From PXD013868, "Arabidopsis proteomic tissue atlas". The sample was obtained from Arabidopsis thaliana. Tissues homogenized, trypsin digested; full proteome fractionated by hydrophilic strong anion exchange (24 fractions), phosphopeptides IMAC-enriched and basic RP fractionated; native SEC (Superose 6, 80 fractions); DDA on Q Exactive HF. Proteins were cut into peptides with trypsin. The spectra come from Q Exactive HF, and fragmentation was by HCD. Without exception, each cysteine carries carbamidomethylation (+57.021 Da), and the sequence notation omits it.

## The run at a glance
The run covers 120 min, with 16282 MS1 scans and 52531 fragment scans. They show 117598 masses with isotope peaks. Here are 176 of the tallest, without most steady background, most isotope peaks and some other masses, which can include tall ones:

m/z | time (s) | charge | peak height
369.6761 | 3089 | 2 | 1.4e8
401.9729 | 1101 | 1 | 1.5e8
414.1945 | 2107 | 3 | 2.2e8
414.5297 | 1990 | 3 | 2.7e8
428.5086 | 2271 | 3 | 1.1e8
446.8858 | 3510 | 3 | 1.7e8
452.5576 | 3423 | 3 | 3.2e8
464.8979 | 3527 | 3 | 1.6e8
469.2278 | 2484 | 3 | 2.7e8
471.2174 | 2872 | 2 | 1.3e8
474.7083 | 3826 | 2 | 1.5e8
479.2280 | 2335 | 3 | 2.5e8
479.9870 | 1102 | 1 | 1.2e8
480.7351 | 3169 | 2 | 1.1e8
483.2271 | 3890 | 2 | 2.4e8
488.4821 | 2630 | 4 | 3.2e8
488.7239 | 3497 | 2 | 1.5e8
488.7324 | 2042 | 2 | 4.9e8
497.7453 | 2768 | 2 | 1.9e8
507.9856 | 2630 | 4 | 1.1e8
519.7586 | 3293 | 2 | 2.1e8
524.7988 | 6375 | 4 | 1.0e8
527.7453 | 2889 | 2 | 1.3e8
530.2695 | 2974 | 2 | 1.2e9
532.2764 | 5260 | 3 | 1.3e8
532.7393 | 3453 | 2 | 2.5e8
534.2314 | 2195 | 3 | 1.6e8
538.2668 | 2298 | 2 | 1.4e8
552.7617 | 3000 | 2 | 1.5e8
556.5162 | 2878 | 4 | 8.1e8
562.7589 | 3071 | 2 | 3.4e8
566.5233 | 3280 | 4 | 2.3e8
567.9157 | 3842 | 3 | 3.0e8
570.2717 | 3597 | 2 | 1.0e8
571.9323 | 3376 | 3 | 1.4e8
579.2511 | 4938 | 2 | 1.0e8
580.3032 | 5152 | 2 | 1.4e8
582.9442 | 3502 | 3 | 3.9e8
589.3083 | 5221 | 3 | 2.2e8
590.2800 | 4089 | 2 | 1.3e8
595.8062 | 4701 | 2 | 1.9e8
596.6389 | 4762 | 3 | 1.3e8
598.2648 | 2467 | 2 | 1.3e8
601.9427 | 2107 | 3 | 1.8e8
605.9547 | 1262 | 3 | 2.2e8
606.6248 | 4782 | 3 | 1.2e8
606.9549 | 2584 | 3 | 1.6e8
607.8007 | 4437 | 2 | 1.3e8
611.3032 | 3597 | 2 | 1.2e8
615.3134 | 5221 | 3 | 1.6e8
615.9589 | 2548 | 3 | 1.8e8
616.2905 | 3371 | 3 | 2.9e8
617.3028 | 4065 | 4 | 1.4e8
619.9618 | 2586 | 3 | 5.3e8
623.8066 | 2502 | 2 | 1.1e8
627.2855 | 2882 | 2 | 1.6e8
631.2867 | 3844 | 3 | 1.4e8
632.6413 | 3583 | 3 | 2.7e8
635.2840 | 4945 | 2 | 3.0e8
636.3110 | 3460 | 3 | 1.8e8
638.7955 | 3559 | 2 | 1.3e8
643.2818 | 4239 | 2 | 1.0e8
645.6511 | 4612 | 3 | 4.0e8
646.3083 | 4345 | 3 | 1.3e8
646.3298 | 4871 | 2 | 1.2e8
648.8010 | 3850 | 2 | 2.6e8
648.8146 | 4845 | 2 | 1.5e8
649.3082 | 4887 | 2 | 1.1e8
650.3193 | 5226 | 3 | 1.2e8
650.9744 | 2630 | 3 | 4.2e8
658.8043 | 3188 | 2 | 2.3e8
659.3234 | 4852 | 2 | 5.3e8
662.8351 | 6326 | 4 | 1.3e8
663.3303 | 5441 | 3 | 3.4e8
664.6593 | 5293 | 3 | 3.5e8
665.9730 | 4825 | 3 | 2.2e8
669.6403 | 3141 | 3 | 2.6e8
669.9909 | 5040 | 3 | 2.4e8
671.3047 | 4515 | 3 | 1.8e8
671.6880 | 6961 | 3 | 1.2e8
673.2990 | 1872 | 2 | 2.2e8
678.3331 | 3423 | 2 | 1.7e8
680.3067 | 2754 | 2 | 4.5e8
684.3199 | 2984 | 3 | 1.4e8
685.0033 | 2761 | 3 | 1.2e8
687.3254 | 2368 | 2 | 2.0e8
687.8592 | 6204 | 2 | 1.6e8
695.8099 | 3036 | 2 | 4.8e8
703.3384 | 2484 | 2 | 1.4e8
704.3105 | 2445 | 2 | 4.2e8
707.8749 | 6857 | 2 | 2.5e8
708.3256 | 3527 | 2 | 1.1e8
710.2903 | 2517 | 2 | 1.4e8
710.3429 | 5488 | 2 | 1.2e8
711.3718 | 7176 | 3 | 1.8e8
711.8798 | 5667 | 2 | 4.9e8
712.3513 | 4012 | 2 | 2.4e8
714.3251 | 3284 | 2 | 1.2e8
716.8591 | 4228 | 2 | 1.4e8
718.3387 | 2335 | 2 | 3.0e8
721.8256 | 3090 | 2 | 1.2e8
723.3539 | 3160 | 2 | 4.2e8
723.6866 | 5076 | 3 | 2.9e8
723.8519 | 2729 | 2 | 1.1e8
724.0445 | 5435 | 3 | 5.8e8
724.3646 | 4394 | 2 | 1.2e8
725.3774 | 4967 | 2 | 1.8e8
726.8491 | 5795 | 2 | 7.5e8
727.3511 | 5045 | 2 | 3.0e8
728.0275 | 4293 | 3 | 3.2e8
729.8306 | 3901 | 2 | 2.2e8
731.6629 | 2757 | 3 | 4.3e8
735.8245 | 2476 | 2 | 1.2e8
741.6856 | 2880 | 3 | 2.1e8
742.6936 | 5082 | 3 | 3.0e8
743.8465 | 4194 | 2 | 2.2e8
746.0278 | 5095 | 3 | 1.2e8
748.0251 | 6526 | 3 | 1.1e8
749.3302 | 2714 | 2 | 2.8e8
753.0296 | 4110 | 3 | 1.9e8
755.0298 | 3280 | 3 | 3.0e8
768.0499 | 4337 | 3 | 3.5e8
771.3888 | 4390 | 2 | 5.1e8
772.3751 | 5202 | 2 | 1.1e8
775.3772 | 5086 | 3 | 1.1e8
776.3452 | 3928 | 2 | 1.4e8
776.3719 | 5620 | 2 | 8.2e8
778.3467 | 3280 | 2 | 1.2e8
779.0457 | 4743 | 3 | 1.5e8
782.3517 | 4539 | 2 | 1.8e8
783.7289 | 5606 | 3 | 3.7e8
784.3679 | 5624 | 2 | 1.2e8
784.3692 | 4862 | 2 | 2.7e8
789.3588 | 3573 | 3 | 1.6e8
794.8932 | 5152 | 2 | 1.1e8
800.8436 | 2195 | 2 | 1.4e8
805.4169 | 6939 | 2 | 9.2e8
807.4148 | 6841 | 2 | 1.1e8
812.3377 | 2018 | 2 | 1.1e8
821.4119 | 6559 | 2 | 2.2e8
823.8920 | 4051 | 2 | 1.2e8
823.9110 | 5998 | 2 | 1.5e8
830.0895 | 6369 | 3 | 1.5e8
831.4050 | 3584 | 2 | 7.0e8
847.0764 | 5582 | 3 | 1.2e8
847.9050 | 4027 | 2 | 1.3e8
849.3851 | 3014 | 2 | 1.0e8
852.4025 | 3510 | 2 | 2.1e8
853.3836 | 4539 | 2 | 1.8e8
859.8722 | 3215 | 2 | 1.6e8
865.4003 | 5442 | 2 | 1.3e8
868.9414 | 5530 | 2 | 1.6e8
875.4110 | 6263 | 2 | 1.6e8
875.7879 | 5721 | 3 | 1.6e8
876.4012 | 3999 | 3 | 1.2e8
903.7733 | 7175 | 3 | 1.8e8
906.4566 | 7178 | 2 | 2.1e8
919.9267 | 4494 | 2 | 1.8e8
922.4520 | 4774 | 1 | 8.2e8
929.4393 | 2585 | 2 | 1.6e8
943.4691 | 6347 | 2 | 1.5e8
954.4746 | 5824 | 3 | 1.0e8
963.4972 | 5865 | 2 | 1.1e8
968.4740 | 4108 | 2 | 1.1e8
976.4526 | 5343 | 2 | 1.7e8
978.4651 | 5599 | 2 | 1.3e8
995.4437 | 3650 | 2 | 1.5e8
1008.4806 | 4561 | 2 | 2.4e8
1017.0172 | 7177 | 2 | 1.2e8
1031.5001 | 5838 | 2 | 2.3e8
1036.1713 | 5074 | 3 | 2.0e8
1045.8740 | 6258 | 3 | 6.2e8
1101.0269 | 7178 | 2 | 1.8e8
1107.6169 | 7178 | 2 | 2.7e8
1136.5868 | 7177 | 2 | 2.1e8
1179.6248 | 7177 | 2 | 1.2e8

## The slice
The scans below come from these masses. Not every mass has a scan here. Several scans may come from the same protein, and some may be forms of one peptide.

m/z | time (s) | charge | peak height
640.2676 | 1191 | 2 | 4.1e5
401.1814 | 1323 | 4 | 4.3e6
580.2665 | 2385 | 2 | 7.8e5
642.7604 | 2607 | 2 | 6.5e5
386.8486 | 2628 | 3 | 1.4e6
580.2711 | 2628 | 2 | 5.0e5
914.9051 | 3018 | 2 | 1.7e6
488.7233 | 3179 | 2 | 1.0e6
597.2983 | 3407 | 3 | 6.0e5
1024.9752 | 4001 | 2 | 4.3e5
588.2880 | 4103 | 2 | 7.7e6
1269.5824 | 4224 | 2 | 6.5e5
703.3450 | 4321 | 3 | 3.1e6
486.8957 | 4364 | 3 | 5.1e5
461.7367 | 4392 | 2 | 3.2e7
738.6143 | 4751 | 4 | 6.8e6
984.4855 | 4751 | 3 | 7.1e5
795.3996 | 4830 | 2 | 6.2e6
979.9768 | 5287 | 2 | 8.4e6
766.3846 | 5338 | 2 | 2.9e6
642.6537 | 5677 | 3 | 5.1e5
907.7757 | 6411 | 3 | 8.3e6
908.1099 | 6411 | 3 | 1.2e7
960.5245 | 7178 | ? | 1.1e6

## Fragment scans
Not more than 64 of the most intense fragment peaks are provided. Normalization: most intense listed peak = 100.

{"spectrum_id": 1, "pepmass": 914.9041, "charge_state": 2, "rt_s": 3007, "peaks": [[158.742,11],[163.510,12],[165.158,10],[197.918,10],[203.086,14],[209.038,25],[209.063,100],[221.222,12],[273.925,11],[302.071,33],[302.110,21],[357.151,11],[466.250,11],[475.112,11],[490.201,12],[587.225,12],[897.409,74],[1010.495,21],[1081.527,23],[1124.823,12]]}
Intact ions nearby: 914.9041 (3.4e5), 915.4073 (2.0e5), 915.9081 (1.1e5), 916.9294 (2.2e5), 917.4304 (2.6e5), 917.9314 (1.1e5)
Interpreted peaks:
* 897.409 = y7
* 1010.495 = y8
* 1081.527 = y9
* 203.086 = b2
* 490.201 = b5
Suggested sequence: MATADEEAISQSEYQR [90%]
From: Protein kinase superfamily protein (At4g24100, A0A1P8B4A5)

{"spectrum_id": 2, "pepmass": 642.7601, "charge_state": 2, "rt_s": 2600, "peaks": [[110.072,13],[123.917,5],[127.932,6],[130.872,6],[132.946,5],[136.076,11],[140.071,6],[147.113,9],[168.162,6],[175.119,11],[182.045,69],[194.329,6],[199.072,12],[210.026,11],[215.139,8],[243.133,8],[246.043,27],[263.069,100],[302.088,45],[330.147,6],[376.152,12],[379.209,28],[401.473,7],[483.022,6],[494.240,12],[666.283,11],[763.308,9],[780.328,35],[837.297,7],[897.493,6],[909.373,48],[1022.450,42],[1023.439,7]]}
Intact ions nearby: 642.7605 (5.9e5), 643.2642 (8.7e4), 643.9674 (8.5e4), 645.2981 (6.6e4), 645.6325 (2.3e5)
Interpreted peaks:
* 175.119 = y1
* 379.209 = y3
* 494.240 = y4
* 666.283 = y6
* 780.328 = y7
* 909.373 = y8
* 1022.450 = y9
* 263.069 = b2
* 376.152 = b3
* 763.308 = y7-NH3
* 199.072 = b2-CH4SO
* 215.139 = internal IE-CO
* 243.133 = internal IE
Suggested sequence: DM[+15.9949]IENGDDFGR [99%]
From: At3g26990 (At3g26990, Q66GK1)

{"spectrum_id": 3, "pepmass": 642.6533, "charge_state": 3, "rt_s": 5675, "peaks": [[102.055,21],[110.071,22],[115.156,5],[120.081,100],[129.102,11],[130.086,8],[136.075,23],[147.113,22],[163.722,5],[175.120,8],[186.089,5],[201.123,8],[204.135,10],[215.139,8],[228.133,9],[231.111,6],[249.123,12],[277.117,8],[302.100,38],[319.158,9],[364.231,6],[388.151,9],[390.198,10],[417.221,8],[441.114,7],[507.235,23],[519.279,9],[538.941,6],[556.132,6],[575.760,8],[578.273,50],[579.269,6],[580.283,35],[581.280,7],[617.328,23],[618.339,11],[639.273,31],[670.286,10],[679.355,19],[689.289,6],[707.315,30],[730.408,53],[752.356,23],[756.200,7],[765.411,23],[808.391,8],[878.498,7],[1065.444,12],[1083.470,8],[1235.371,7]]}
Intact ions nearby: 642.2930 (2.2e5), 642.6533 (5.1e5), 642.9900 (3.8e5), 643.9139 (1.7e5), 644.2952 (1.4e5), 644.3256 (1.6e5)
Interpreted peaks:
* 147.113 = y1
* 204.135 = y2
* 319.158 = y3
* 390.198 = y4
* 617.328 = y6
* 730.408 = y7
* 639.273 = b6
* 752.356 = b7
* 129.102 = y1-H2O
* 130.086 = y1-NH3
* 1065.444 = b10-H2O
* 302.100 = internal DN[+0.9840]A
* 102.055 = imm. E
* 110.071 = imm. H
Suggested sequence: SHDN[+0.9840]ALIEDSIINIADGK [90%]
From: ADP-ribosylation factor GTPase-activating protein AGD12 (AGD12, Q9FVJ3)

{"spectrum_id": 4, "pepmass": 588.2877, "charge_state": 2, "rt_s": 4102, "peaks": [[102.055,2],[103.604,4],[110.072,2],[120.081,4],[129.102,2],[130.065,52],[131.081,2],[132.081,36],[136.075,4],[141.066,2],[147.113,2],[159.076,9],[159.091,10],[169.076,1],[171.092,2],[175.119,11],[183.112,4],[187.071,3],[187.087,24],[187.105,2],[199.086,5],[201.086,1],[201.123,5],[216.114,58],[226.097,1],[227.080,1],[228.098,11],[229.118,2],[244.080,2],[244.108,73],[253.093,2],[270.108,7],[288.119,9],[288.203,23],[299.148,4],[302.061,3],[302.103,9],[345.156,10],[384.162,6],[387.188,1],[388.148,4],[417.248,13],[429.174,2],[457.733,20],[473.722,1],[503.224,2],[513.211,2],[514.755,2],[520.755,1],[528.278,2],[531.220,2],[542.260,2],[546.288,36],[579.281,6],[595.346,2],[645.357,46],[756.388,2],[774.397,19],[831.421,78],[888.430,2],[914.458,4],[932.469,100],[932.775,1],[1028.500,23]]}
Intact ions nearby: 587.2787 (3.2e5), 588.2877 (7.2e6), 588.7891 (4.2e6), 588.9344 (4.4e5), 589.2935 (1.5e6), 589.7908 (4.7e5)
Interpreted peaks:
* 175.119 = y1
* 288.203 = y2
* 417.248 = y3
* 546.288 = y4
* 645.357 = y5
* 774.397 = y6
* 831.421 = y7
* 932.469 = y8
* 244.108 = b2
* 345.156 = b3
* 531.220 = b5
* 528.278 = y4-H2O
* 756.388 = y6-H2O
* 914.458 = y8-H2O
* 457.733 = y8-H2O++
* 226.097 = b2-H2O
* 384.162 = b4-H2O
* 513.211 = b5-H2O
* 216.114 = a2
* 503.224 = a5
* 579.281 = prec-H2O++
* 131.081 = internal TG-CO
* 141.066 = internal TG-H2O
* 159.076 = internal TG
* 187.071 = internal GE
* 201.123 = internal EV-CO
* 229.118 = internal EV
* 270.108 = internal TGE-H2O
* 288.119 = internal TGE
* 387.188 = internal TGEV
* 102.055 = imm. E
* 159.091 = imm. W
Suggested sequence: GWTGEVEELR [99%]
From: DPP6 N-terminal domain-like protein (C24_LOCUS2217, A0A5S9VGT3)

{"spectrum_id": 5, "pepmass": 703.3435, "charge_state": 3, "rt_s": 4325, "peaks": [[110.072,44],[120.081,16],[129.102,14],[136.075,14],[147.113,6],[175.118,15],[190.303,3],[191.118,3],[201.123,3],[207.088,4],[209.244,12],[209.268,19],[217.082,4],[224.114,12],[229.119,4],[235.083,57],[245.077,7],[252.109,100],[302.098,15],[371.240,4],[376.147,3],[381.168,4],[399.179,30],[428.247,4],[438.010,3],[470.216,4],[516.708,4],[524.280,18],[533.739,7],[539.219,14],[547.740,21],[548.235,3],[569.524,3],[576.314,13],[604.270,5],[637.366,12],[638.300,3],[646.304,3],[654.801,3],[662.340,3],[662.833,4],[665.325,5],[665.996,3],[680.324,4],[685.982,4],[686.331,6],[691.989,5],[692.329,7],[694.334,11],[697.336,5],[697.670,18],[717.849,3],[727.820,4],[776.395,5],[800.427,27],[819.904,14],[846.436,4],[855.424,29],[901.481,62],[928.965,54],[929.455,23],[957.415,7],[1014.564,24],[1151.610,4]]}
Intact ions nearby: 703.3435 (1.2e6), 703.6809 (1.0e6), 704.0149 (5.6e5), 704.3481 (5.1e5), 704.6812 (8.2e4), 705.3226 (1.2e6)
Interpreted peaks:
* 175.118 = y1
* 524.280 = y4
* 637.366 = y5
* 800.427 = y6
* 901.481 = y7
* 1014.564 = y8
* 1151.610 = y9
* 576.314 = y9++
* 662.340 = y11++
* 776.395 = y13++
* 819.904 = y14++
* 855.424 = y15++
* 928.965 = y16++
* 252.109 = b2
* 399.179 = b3
* 470.216 = b4
* 957.415 = b9
* 547.740 = b10++
* 604.270 = b11++
* 654.801 = b12++
* 717.849 = y12-H2O++
* 846.436 = y15-H2O++
* 235.083 = b2-NH3
* 381.168 = b3-H2O
* 638.300 = b6-H2O
* 539.219 = b10-NH3++
* 727.820 = b13-NH3++
* 224.114 = a2
* 697.336 = prec-H2O+++
* 697.670 = prec-NH3+++
* 201.123 = internal LS
* 229.119 = internal VE
* 302.098 = internal EGD
* 110.072 = imm. H
* 120.081 = imm. F
* 136.075 = imm. Y
Suggested sequence: NHFASVEGDHLTYLSVYR [99%]
From: Pre-mRNA-splicing factor ATP-dependent RNA helicase DEAH10 (RID1, F4IE66)

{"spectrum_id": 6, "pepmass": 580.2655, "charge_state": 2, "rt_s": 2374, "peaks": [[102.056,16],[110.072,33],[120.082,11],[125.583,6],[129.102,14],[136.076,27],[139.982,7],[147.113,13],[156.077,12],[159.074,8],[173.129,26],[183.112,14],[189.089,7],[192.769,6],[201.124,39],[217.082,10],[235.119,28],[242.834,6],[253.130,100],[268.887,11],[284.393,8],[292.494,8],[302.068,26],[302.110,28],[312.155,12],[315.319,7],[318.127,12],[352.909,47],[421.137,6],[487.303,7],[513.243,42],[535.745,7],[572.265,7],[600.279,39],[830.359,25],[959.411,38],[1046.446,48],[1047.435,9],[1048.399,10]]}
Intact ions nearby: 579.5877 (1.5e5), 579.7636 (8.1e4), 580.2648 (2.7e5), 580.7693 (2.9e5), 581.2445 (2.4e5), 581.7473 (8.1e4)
Interpreted peaks:
* 156.077 = y1
* 253.130 = y2
* 513.243 = y4
* 600.279 = y5
* 959.411 = y8
* 1046.446 = y9
* 201.124 = b2
* 235.119 = y2-H2O
* 183.112 = b2-H2O
* 312.155 = b3-H2O
* 173.129 = a2
* 189.089 = internal SE-CO
* 217.082 = internal SE
* 102.056 = imm. E
* 110.072 = imm. H
* 136.076 = imm. Y
Suggested sequence: ISETESPYPH [99%]
From: Berberine bridge enzyme-like 22 (FAD-OXR, Q9SUC6)

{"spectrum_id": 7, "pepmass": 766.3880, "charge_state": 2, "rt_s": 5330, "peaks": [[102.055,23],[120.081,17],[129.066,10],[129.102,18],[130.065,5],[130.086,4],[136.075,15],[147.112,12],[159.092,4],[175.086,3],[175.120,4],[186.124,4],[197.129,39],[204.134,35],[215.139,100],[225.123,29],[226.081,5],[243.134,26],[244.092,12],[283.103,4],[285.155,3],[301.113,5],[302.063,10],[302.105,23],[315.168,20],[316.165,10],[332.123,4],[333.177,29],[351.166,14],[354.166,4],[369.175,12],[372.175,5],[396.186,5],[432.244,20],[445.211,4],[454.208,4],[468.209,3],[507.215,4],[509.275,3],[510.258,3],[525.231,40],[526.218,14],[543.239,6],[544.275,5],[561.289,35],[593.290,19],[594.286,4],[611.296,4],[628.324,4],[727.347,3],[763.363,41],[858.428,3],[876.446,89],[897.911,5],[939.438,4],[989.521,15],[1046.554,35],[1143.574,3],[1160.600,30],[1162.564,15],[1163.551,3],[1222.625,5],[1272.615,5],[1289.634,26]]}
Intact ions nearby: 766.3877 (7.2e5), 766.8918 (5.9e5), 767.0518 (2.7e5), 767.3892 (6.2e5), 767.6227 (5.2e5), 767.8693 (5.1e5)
Interpreted peaks:
* 147.112 = y1
* 204.134 = y2
* 333.177 = y3
* 432.244 = y4
* 561.289 = y5
* 763.363 = y6
* 876.446 = y7
* 989.521 = y8
* 1046.554 = y9
* 1160.600 = y10
* 1289.634 = y11
* 243.134 = b2
* 372.175 = b3
* 543.239 = b5
* 129.102 = y1-H2O
* 130.086 = y1-NH3
* 186.124 = y2-H2O
* 315.168 = y3-H2O
* 858.428 = y7-H2O
* 1143.574 = y10-NH3
* 1272.615 = y11-NH3
* 225.123 = b2-H2O
* 354.166 = b3-H2O
* 468.209 = b4-H2O
* 525.231 = b5-H2O
* 526.218 = b5-NH3
* 102.055 = a1
* 215.139 = a2
* 226.081 = internal EN-H2O
* 244.092 = internal EN
* 283.103 = internal ENG-H2O
* 285.155 = internal NGI
* 301.113 = internal ENG
* 316.165 = internal LW[+15.9949]
* 332.123 = internal W[+15.9949]E
* 445.211 = internal LW[+15.9949]E
* 544.275 = internal LW[+15.9949]EV
* 159.092 = imm. W
Suggested sequence: EIENGILW[+15.9949]EVEGK [90%]
From: Translationally-controlled tumor protein 1 (TCTP1, P31265)

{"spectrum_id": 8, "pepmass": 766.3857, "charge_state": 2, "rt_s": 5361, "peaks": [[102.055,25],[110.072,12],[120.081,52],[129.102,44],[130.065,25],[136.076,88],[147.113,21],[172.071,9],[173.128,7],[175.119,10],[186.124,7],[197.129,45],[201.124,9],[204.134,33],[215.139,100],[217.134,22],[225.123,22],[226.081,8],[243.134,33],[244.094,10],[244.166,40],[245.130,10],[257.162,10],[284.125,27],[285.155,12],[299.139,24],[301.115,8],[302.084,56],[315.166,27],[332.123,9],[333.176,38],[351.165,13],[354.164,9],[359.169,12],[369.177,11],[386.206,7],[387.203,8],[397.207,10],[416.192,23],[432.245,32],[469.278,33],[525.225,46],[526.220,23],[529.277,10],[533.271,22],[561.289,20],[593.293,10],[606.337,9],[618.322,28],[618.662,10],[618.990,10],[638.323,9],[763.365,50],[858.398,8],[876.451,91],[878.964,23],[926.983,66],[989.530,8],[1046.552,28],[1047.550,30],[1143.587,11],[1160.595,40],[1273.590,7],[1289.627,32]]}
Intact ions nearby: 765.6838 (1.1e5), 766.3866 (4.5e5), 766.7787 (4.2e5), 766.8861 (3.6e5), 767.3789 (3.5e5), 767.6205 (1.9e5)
Same precursor as scan 7. Recurring here: that scan's y4, y5, y6, y7, y8, y9, y10 and y11.
Interpreted peaks:
* 147.113 = y1
* 204.134 = y2
* 333.176 = y3
* 432.245 = y4
* 561.289 = y5
* 763.365 = y6
* 876.451 = y7
* 989.530 = y8
* 1046.552 = y9
* 1160.595 = y10
* 1289.627 = y11
* 243.134 = b2
* 129.102 = y1-H2O
* 186.124 = y2-H2O
* 315.166 = y3-H2O
* 225.123 = b2-H2O
* 354.164 = b3-H2O
* 525.225 = b5-H2O
* 102.055 = a1
* 215.139 = a2
* 172.071 = internal NG
* 226.081 = internal EN-H2O
* 244.094 = internal EN
* 285.155 = internal NGI
* 301.115 = internal ENG
* 332.123 = internal W[+15.9949]E
* 1047.550 = y9 iso1
Suggested sequence: EIENGILW[+15.9949]EVEGK [90%]
From: Translationally-controlled tumor protein 1 (TCTP1, P31265)

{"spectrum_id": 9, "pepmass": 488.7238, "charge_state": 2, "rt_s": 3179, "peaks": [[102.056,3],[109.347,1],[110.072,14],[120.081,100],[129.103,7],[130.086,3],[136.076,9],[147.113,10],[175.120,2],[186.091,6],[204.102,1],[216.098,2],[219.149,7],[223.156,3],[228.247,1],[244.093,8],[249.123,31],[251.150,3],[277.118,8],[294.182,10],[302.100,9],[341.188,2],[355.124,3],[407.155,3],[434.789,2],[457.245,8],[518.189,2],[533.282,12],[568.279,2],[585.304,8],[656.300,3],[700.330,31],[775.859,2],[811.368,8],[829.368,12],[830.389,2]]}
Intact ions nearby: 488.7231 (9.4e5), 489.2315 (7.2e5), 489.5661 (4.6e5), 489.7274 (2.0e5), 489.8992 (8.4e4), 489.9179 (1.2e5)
Interpreted peaks:
* 147.113 = y1
* 294.182 = y2
* 457.245 = y3
* 585.304 = y4
* 700.330 = y5
* 829.368 = y6
* 277.118 = b2
* 129.103 = y1-H2O
* 130.086 = y1-NH3
* 568.279 = y4-NH3
* 811.368 = y6-H2O
* 249.123 = a2
* 216.098 = internal DQ-CO
* 244.093 = internal DQ
* 407.155 = internal DQY
* 102.056 = imm. E
* 120.081 = imm. F
* 136.076 = imm. Y
Suggested sequence: FEDQYFK [99%]
From: Berberine bridge enzyme-like 22 (FAD-OXR, Q9SUC6)

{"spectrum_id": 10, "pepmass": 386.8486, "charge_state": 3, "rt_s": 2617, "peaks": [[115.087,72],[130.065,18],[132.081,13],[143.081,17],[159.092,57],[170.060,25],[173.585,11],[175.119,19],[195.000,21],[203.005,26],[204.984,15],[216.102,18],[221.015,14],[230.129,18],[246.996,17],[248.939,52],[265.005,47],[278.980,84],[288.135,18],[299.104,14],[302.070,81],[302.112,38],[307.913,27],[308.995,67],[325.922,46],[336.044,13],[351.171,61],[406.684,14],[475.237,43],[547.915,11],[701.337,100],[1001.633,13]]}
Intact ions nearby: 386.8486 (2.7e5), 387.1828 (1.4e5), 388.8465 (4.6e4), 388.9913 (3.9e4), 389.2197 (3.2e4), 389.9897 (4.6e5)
Interpreted peaks:
* 175.119 = y1
* 475.237 = y3
* 701.337 = y5
* 351.171 = y5++
* 143.081 = b2
* 406.684 = y6-H2O++
* 115.087 = a2
* 159.092 = imm. W
Suggested sequence: AAWEPEYHR [95%]
From: Myb/SANT-like DNA-binding domain protein (At3g11290, Q0WRG4)

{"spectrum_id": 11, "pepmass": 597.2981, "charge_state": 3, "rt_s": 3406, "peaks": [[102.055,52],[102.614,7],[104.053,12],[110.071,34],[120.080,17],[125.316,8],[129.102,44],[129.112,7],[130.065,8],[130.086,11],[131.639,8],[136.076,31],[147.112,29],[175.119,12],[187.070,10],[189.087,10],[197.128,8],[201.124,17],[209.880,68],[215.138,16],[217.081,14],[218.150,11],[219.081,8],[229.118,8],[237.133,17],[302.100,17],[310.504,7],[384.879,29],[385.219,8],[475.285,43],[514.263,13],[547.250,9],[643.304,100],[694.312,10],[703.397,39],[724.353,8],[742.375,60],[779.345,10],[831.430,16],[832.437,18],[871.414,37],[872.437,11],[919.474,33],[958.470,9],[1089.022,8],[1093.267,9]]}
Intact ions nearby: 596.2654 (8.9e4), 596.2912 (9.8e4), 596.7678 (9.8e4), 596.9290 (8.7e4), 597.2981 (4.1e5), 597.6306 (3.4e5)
Interpreted peaks:
* 147.112 = y1
* 475.285 = y4
* 703.397 = y6
* 832.437 = y7
* 919.474 = y8
* 385.219 = b3
* 514.263 = b4
* 643.304 = b5
* 742.375 = b6
* 871.414 = b7
* 129.102 = y1-H2O
* 130.086 = y1-NH3
* 120.080 = b2-NH3++
* 724.353 = b6-H2O
* 129.112 = a1
* 189.087 = internal ES-CO
* 197.128 = internal IT-H2O
* 201.124 = internal VE-CO
* 215.138 = internal IT
* 217.081 = internal ES
* 229.118 = internal VE
* 102.055 = imm. E
Suggested sequence: RVEEEVESEDITNLK [99%]
From: Uncharacterized protein (AXX17_At3g26780, A0A178VI30)

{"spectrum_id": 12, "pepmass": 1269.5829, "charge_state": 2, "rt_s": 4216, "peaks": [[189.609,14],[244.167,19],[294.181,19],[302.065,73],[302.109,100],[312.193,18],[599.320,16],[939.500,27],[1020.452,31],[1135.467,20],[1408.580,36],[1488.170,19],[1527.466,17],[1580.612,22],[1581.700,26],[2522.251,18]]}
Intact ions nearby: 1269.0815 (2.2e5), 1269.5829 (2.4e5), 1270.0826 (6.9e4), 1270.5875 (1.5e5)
Interpreted peaks:
* 244.167 = y2
* 1020.452 = y10
* 1408.580 = y14
* 599.320 = b5
* 939.500 = b9-H2O
* 294.181 = internal TPL-H2O
* 312.193 = internal TPL
Suggested sequence: WTPLTSATVTASDAN[+0.9840]GSGETEESPK with an M+1 precursor [60%]
From: At5g55210 (MCO15.16, Q9FLP2), if the peptide is right

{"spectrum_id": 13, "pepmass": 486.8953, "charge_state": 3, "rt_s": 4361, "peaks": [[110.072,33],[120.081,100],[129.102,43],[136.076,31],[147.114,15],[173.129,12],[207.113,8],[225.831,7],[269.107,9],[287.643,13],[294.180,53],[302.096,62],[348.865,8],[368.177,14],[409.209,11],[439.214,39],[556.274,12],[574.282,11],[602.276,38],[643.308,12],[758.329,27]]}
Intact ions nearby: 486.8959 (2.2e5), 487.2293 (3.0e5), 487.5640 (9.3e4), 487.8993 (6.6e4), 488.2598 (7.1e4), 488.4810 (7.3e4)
Interpreted peaks:
* 147.114 = y1
* 294.180 = y2
* 409.209 = y3
* 556.274 = y4
* 643.308 = y5
* 758.329 = y6
* 368.177 = b3
* 439.214 = b4
* 602.276 = b5
* 129.102 = y1-H2O
* 574.282 = a5
* 269.107 = internal MH
* 110.072 = imm. H
* 120.081 = imm. F
* 136.076 = imm. Y
Suggested sequence: VMHAYVDSFDFK [99%]
From: Brefeldin A-inhibited guanine nucleotide-exchange protein 1 (BIG1, F4JSZ5)

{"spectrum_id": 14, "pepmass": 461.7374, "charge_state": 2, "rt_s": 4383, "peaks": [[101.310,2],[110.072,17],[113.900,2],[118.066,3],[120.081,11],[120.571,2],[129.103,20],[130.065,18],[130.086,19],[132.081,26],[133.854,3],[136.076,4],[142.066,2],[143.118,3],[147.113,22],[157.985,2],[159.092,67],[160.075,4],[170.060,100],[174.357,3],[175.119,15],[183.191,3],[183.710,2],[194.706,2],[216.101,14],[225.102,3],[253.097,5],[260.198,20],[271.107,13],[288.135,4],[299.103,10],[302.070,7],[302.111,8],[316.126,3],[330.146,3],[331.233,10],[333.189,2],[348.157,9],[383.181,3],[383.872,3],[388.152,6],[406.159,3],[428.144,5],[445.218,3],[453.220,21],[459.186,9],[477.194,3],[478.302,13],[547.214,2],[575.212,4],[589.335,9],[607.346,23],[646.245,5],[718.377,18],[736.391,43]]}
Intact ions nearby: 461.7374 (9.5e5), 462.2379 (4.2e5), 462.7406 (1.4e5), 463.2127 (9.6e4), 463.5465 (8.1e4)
Interpreted peaks:
* 147.113 = y1
* 260.198 = y2
* 331.233 = y3
* 478.302 = y4
* 607.346 = y5
* 736.391 = y6
* 316.126 = b2
* 129.103 = y1-H2O
* 130.086 = y1-NH3
* 589.335 = y5-H2O
* 718.377 = y6-H2O
* 288.135 = a2
* 453.220 = prec-NH3++
* 330.146 = internal EFA-H2O
* 348.157 = internal EFA
* 388.152 = internal EEF-H2O
* 406.159 = internal EEF
* 477.194 = internal EEFA
* 120.081 = imm. F
* 159.092 = imm. W
Suggested sequence: WEEFALK [99%]
From: Ribosome biogenesis regulatory protein homolog (At2g37990, Q9SH88)

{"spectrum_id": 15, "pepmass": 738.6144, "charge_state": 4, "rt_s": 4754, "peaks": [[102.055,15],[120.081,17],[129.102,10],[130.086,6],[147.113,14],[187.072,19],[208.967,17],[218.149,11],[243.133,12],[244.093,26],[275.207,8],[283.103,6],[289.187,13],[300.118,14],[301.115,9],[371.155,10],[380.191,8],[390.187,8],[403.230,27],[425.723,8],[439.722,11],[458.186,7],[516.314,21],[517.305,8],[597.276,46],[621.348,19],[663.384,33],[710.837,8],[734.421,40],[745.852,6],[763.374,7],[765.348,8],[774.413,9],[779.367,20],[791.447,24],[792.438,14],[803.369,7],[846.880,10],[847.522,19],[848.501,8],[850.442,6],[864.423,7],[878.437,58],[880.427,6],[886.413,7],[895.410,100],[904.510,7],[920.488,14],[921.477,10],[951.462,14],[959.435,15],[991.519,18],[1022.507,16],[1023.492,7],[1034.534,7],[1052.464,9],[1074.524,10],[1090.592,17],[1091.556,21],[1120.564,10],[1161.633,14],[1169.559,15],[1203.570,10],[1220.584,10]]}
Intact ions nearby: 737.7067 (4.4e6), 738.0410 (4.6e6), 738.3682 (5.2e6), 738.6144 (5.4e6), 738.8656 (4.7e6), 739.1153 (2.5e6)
Interpreted peaks:
* 147.113 = y1
* 275.207 = y2
* 763.374 = y6
* 864.423 = y7
* 951.462 = y8
* 1022.507 = y9
* 1169.559 = y10
* 745.852 = y13++
* 803.369 = y14++
* 846.880 = y15++
* 895.410 = y16++
* 597.276 = y16+++
* 959.435 = y18++
* 1052.464 = y20++
* 243.133 = b2
* 380.191 = b3
* 621.348 = b5
* 734.421 = b6
* 904.510 = b8
* 1090.592 = b10
* 1161.633 = b11
* 129.102 = y1-H2O
* 130.086 = y1-NH3
* 886.413 = y16-H2O++
* 1220.584 = y23-H2O++
* 187.072 = internal GE
* 244.093 = internal GEG
* 300.118 = internal PSD
* 371.155 = internal APSD
* 458.186 = internal PSDAS
* 102.055 = imm. E
* 120.081 = imm. F
Suggested sequence: IEHLQLLGEGAPSDASYFASTETEEKK with an M+1 precursor [99%]
From: Brefeldin A-inhibited guanine nucleotide-exchange protein 1 (BIG1, F4JSZ5)

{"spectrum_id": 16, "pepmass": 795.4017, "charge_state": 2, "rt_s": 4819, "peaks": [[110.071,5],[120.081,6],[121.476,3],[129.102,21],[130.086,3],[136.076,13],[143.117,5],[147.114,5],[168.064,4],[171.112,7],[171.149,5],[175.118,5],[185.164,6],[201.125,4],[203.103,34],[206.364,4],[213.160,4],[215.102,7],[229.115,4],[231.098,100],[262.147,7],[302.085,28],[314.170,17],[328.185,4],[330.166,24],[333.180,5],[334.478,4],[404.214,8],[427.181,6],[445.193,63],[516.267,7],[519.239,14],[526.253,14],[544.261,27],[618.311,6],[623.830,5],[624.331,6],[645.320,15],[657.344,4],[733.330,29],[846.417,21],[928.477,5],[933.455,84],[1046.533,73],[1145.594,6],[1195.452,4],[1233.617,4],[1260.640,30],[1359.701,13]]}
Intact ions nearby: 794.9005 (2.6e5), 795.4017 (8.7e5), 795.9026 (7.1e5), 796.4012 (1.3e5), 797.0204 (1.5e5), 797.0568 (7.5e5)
Interpreted peaks:
* 147.114 = y1
* 333.180 = y3
* 404.214 = y4
* 519.239 = y5
* 618.311 = y6
* 733.330 = y7
* 846.417 = y8
* 933.455 = y9
* 1046.533 = y10
* 1145.594 = y11
* 1260.640 = y12
* 1359.701 = y13
* 231.098 = b2
* 330.166 = b3
* 445.193 = b4
* 544.261 = b5
* 657.344 = b6
* 129.102 = y1-H2O
* 130.086 = y1-NH3
* 427.181 = b4-H2O
* 526.253 = b5-H2O
* 203.103 = a2
* 516.267 = a5
* 185.164 = internal VI-CO
* 201.125 = internal IS
* 213.160 = internal VI
* 215.102 = internal VD
* 314.170 = internal VDV
* 328.185 = internal DVI
Suggested sequence: TEVDVISIDVDAADK [99%]
From: DPP6 N-terminal domain-like protein (C24_LOCUS2217, A0A5S9VGT3)

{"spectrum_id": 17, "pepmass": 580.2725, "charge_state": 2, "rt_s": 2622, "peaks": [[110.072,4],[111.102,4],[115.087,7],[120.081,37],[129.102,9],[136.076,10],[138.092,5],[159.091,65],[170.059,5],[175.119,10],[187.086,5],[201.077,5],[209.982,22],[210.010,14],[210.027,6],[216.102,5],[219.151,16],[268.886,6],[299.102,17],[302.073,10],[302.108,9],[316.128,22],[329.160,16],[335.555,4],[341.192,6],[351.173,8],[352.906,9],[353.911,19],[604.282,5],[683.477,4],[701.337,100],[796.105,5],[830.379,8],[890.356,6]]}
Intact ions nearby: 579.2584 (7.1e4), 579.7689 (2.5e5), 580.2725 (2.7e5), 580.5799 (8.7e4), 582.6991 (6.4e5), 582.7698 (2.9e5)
Interpreted peaks:
* 175.119 = y1
* 604.282 = y4
* 701.337 = y5
* 351.173 = y5++
* 830.379 = y6
* 329.160 = b3
* 115.087 = a2
* 316.128 = internal WE
* 110.072 = imm. H
* 136.076 = imm. Y
* 159.091 = imm. W
Suggested sequence: AAWEPEYHR with an M+1 precursor [95%]
From: Myb/SANT-like DNA-binding domain protein (At3g11290, Q0WRG4)

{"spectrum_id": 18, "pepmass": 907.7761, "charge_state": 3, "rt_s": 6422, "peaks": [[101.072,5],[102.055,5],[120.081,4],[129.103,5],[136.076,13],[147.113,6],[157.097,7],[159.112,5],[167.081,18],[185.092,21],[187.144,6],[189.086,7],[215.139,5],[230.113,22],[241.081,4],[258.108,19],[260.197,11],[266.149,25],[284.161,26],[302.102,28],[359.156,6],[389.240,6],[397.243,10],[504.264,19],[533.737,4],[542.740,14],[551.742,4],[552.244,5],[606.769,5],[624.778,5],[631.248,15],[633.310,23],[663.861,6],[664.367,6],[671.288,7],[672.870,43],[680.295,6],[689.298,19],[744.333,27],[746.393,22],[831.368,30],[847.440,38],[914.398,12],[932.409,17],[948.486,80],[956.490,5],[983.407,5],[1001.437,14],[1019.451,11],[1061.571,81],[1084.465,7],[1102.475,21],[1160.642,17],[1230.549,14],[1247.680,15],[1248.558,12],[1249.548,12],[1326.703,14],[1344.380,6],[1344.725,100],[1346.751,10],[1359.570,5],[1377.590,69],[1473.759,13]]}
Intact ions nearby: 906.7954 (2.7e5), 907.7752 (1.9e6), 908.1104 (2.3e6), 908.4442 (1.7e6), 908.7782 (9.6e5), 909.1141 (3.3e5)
Interpreted peaks:
* 147.113 = y1
* 260.197 = y2
* 389.240 = y3
* 504.264 = y4
* 633.310 = y5
* 746.393 = y6
* 847.440 = y7
* 948.486 = y8
* 1061.571 = y9
* 1160.642 = y10
* 1247.680 = y11
* 1344.725 = y12
* 672.870 = y12++
* 1473.759 = y13
* 631.248 = b5
* 744.333 = b6
* 831.368 = b7
* 932.409 = b8
* 1019.451 = b9
* 1248.558 = b11
* 624.778 = b11++
* 1377.590 = b12
* 689.298 = b12++
* 129.103 = y1-H2O
* 1326.703 = y12-H2O
* 663.861 = y12-H2O++
* 914.398 = b8-H2O
* 1001.437 = b9-H2O
* 1102.475 = b10-H2O
* 551.742 = b10-H2O++
* 1230.549 = b11-H2O
* 1359.570 = b12-H2O
* 680.295 = b12-H2O++
* 189.086 = a2
* 157.097 = internal PS-CO
* 167.081 = internal PS-H2O
* 185.092 = internal PS
* 187.144 = internal LT-CO
* 215.139 = internal LT
* 230.113 = internal TQ
* 258.108 = internal QE
* 266.149 = internal PSV-H2O
* 284.161 = internal PSV
* 359.156 = internal TQE
* 397.243 = internal PSVL
* 101.072 = imm. Q
* 102.055 = imm. E
* 136.076 = imm. Y
* 552.244 = b10-H2O++ iso1
* 664.367 = y12-H2O++ iso1
Suggested sequence: DTYNHLSTSTQEPSVLTTLEDELK [99%]
From: Bromo domain-containing protein (C24_LOCUS2110, A0A5S9VDK4)

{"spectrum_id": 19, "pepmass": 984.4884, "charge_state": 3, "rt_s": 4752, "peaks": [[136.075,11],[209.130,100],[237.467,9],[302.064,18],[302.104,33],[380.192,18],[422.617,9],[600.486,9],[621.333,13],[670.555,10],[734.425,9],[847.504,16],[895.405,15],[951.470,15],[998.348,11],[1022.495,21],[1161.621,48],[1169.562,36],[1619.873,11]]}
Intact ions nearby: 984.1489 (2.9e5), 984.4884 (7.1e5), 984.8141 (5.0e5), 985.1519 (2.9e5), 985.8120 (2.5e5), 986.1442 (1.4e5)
Interpreted peaks:
* 1022.495 = y9
* 1169.562 = y10
* 895.405 = y16++
* 380.192 = b3
* 621.333 = b5
* 847.504 = b7
* 1161.621 = b11
* 136.075 = imm. Y
Suggested sequence: IEHLQLLGEGAPSDASYFASTETEEKK with an M+1 precursor [90%]
From: Brefeldin A-inhibited guanine nucleotide-exchange protein 1 (BIG1, F4JSZ5)

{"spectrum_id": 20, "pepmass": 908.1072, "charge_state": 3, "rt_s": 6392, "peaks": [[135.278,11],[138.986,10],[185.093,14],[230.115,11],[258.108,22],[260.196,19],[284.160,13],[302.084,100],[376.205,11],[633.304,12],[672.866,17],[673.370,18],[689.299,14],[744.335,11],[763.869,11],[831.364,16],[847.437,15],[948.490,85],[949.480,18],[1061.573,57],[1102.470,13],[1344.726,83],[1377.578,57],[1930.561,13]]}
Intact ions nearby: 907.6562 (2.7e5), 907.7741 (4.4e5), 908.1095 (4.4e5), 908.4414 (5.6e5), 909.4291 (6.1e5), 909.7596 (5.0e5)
Interpreted peaks:
* 260.196 = y2
* 633.304 = y5
* 847.437 = y7
* 948.490 = y8
* 1061.573 = y9
* 1344.726 = y12
* 672.866 = y12++
* 744.335 = b6
* 831.364 = b7
* 1377.578 = b12
* 689.299 = b12++
* 1102.470 = b10-H2O
* 185.093 = internal PS
* 230.115 = internal TQ
* 258.108 = internal QE
* 284.160 = internal PSV
* 673.370 = y12++ iso1
Suggested sequence: DTYNHLSTSTQEPSVLTTLEDELK with an M+1 precursor [90%]
From: Bromo domain-containing protein (C24_LOCUS2110, A0A5S9VDK4)

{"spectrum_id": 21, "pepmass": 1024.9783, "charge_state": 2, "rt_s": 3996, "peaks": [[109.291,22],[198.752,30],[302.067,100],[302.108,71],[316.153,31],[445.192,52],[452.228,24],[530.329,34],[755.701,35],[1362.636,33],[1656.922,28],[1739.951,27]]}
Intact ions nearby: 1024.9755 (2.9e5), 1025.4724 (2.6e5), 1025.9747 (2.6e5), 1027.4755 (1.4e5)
Interpreted peaks:
* 530.329 = y5
* 1362.636 = y12
* 316.153 = b3
* 445.192 = b4
Suggested sequence: SLDEIESCQNEDVGLVNK [60%]
From: Kinesin-like protein KIN-4C (KIN4C, F4K0J3), if the peptide is right

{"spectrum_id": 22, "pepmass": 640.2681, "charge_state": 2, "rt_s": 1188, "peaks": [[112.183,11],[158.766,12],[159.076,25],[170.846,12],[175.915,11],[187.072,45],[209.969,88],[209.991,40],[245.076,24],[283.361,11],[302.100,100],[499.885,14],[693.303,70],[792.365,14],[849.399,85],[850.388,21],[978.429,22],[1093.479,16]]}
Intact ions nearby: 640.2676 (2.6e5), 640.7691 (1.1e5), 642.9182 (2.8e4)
Interpreted peaks:
* 693.303 = y6
* 792.365 = y7
* 849.399 = y8
* 978.429 = y9
* 1093.479 = y10
* 187.072 = b2
* 302.100 = b3
* 159.076 = a2
* 245.076 = internal ED
Suggested sequence: GEDEGVDDSTQK [90%]
From: Translationally-controlled tumor protein 1 (TCTP1, P31265)

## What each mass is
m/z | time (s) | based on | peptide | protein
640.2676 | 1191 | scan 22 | GEDEGVDDSTQK | TCTP1
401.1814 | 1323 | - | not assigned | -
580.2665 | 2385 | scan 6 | ISETESPYPH | FAD-OXR
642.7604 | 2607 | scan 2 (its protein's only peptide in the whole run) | DM[+15.9949]IENGDDFGR | At3g26990 (Q66GK1) (rests on one peptide)
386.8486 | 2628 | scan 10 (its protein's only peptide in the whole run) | AAWEPEYHR | Myb/SANT-like DNA-binding domain protein (Q0WRG4) (rests on one peptide)
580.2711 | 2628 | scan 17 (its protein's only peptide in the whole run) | AAWEPEYHR with an M+1 precursor | Myb/SANT-like DNA-binding domain protein (Q0WRG4) (rests on one peptide)
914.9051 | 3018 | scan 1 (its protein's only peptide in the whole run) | MATADEEAISQSEYQR | Protein kinase superfamily protein (A0A1P8B4A5) (rests on one peptide)
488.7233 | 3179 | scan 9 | FEDQYFK | FAD-OXR
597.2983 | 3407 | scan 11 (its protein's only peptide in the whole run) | RVEEEVESEDITNLK | Uncharacterized protein (A0A178VI30) (rests on one peptide)
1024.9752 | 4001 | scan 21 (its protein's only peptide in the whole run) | SLDEIESCQNEDVGLVNK (uncertain) | KIN4C, if the peptide is right (rests on one peptide)
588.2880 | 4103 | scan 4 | GWTGEVEELR | DPP6 N-terminal domain-like protein (A0A5S9VGT3)
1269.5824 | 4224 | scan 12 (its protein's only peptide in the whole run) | WTPLTSATVTASDAN[+0.9840]GSGETEESPK with an M+1 precursor (uncertain) | MCO15.16, if the peptide is right (rests on one peptide)
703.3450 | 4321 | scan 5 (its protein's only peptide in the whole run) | NHFASVEGDHLTYLSVYR | RID1 (rests on one peptide)
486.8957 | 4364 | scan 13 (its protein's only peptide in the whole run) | VMHAYVDSFDFK | BIG1 (rests on one peptide)
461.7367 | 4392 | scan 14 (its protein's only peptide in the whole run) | WEEFALK | At2g37990 (rests on one peptide)
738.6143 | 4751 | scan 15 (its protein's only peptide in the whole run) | IEHLQLLGEGAPSDASYFASTETEEKK with an M+1 precursor | BIG1 (rests on one peptide)
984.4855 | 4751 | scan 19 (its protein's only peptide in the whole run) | IEHLQLLGEGAPSDASYFASTETEEKK with an M+1 precursor | BIG1 (rests on one peptide)
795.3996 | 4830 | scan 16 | TEVDVISIDVDAADK | DPP6 N-terminal domain-like protein (A0A5S9VGT3)
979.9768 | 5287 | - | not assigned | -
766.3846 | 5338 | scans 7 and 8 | EIENGILW[+15.9949]EVEGK | TCTP1
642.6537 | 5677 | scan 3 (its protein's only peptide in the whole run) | SHDN[+0.9840]ALIEDSIINIADGK | AGD12 (rests on one peptide)
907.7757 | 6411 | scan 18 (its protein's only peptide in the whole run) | DTYNHLSTSTQEPSVLTTLEDELK | Bromo domain-containing protein (A0A5S9VDK4) (rests on one peptide)
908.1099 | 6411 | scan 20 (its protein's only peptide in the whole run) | DTYNHLSTSTQEPSVLTTLEDELK with an M+1 precursor | Bromo domain-containing protein (A0A5S9VDK4) (rests on one peptide)
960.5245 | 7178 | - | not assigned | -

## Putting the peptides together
- Scans 4 and 16: 2 peptides of DPP6 N-terminal domain-like protein (C24_LOCUS2217, A0A5S9VGT3). These scans cover residues 232-241 and 477-491 of its 706 residues.
- Scans 6 and 9: 2 peptides of Berberine bridge enzyme-like 22 (FAD-OXR, Q9SUC6). These scans cover residues 366-372 and 414-423 of its 530 residues.
- Scans 7, 8 and 22: 2 peptides of Translationally-controlled tumor protein 1 (TCTP1, P31265). These scans cover residues 22-34 and 55-66 of its 168 residues.
- Scans 13, 15 and 19: 2 peptides of Brefeldin A-inhibited guanine nucleotide-exchange protein 1 (BIG1, F4JSZ5). These scans cover residues 603-614 and 901-927 of its 1687 residues.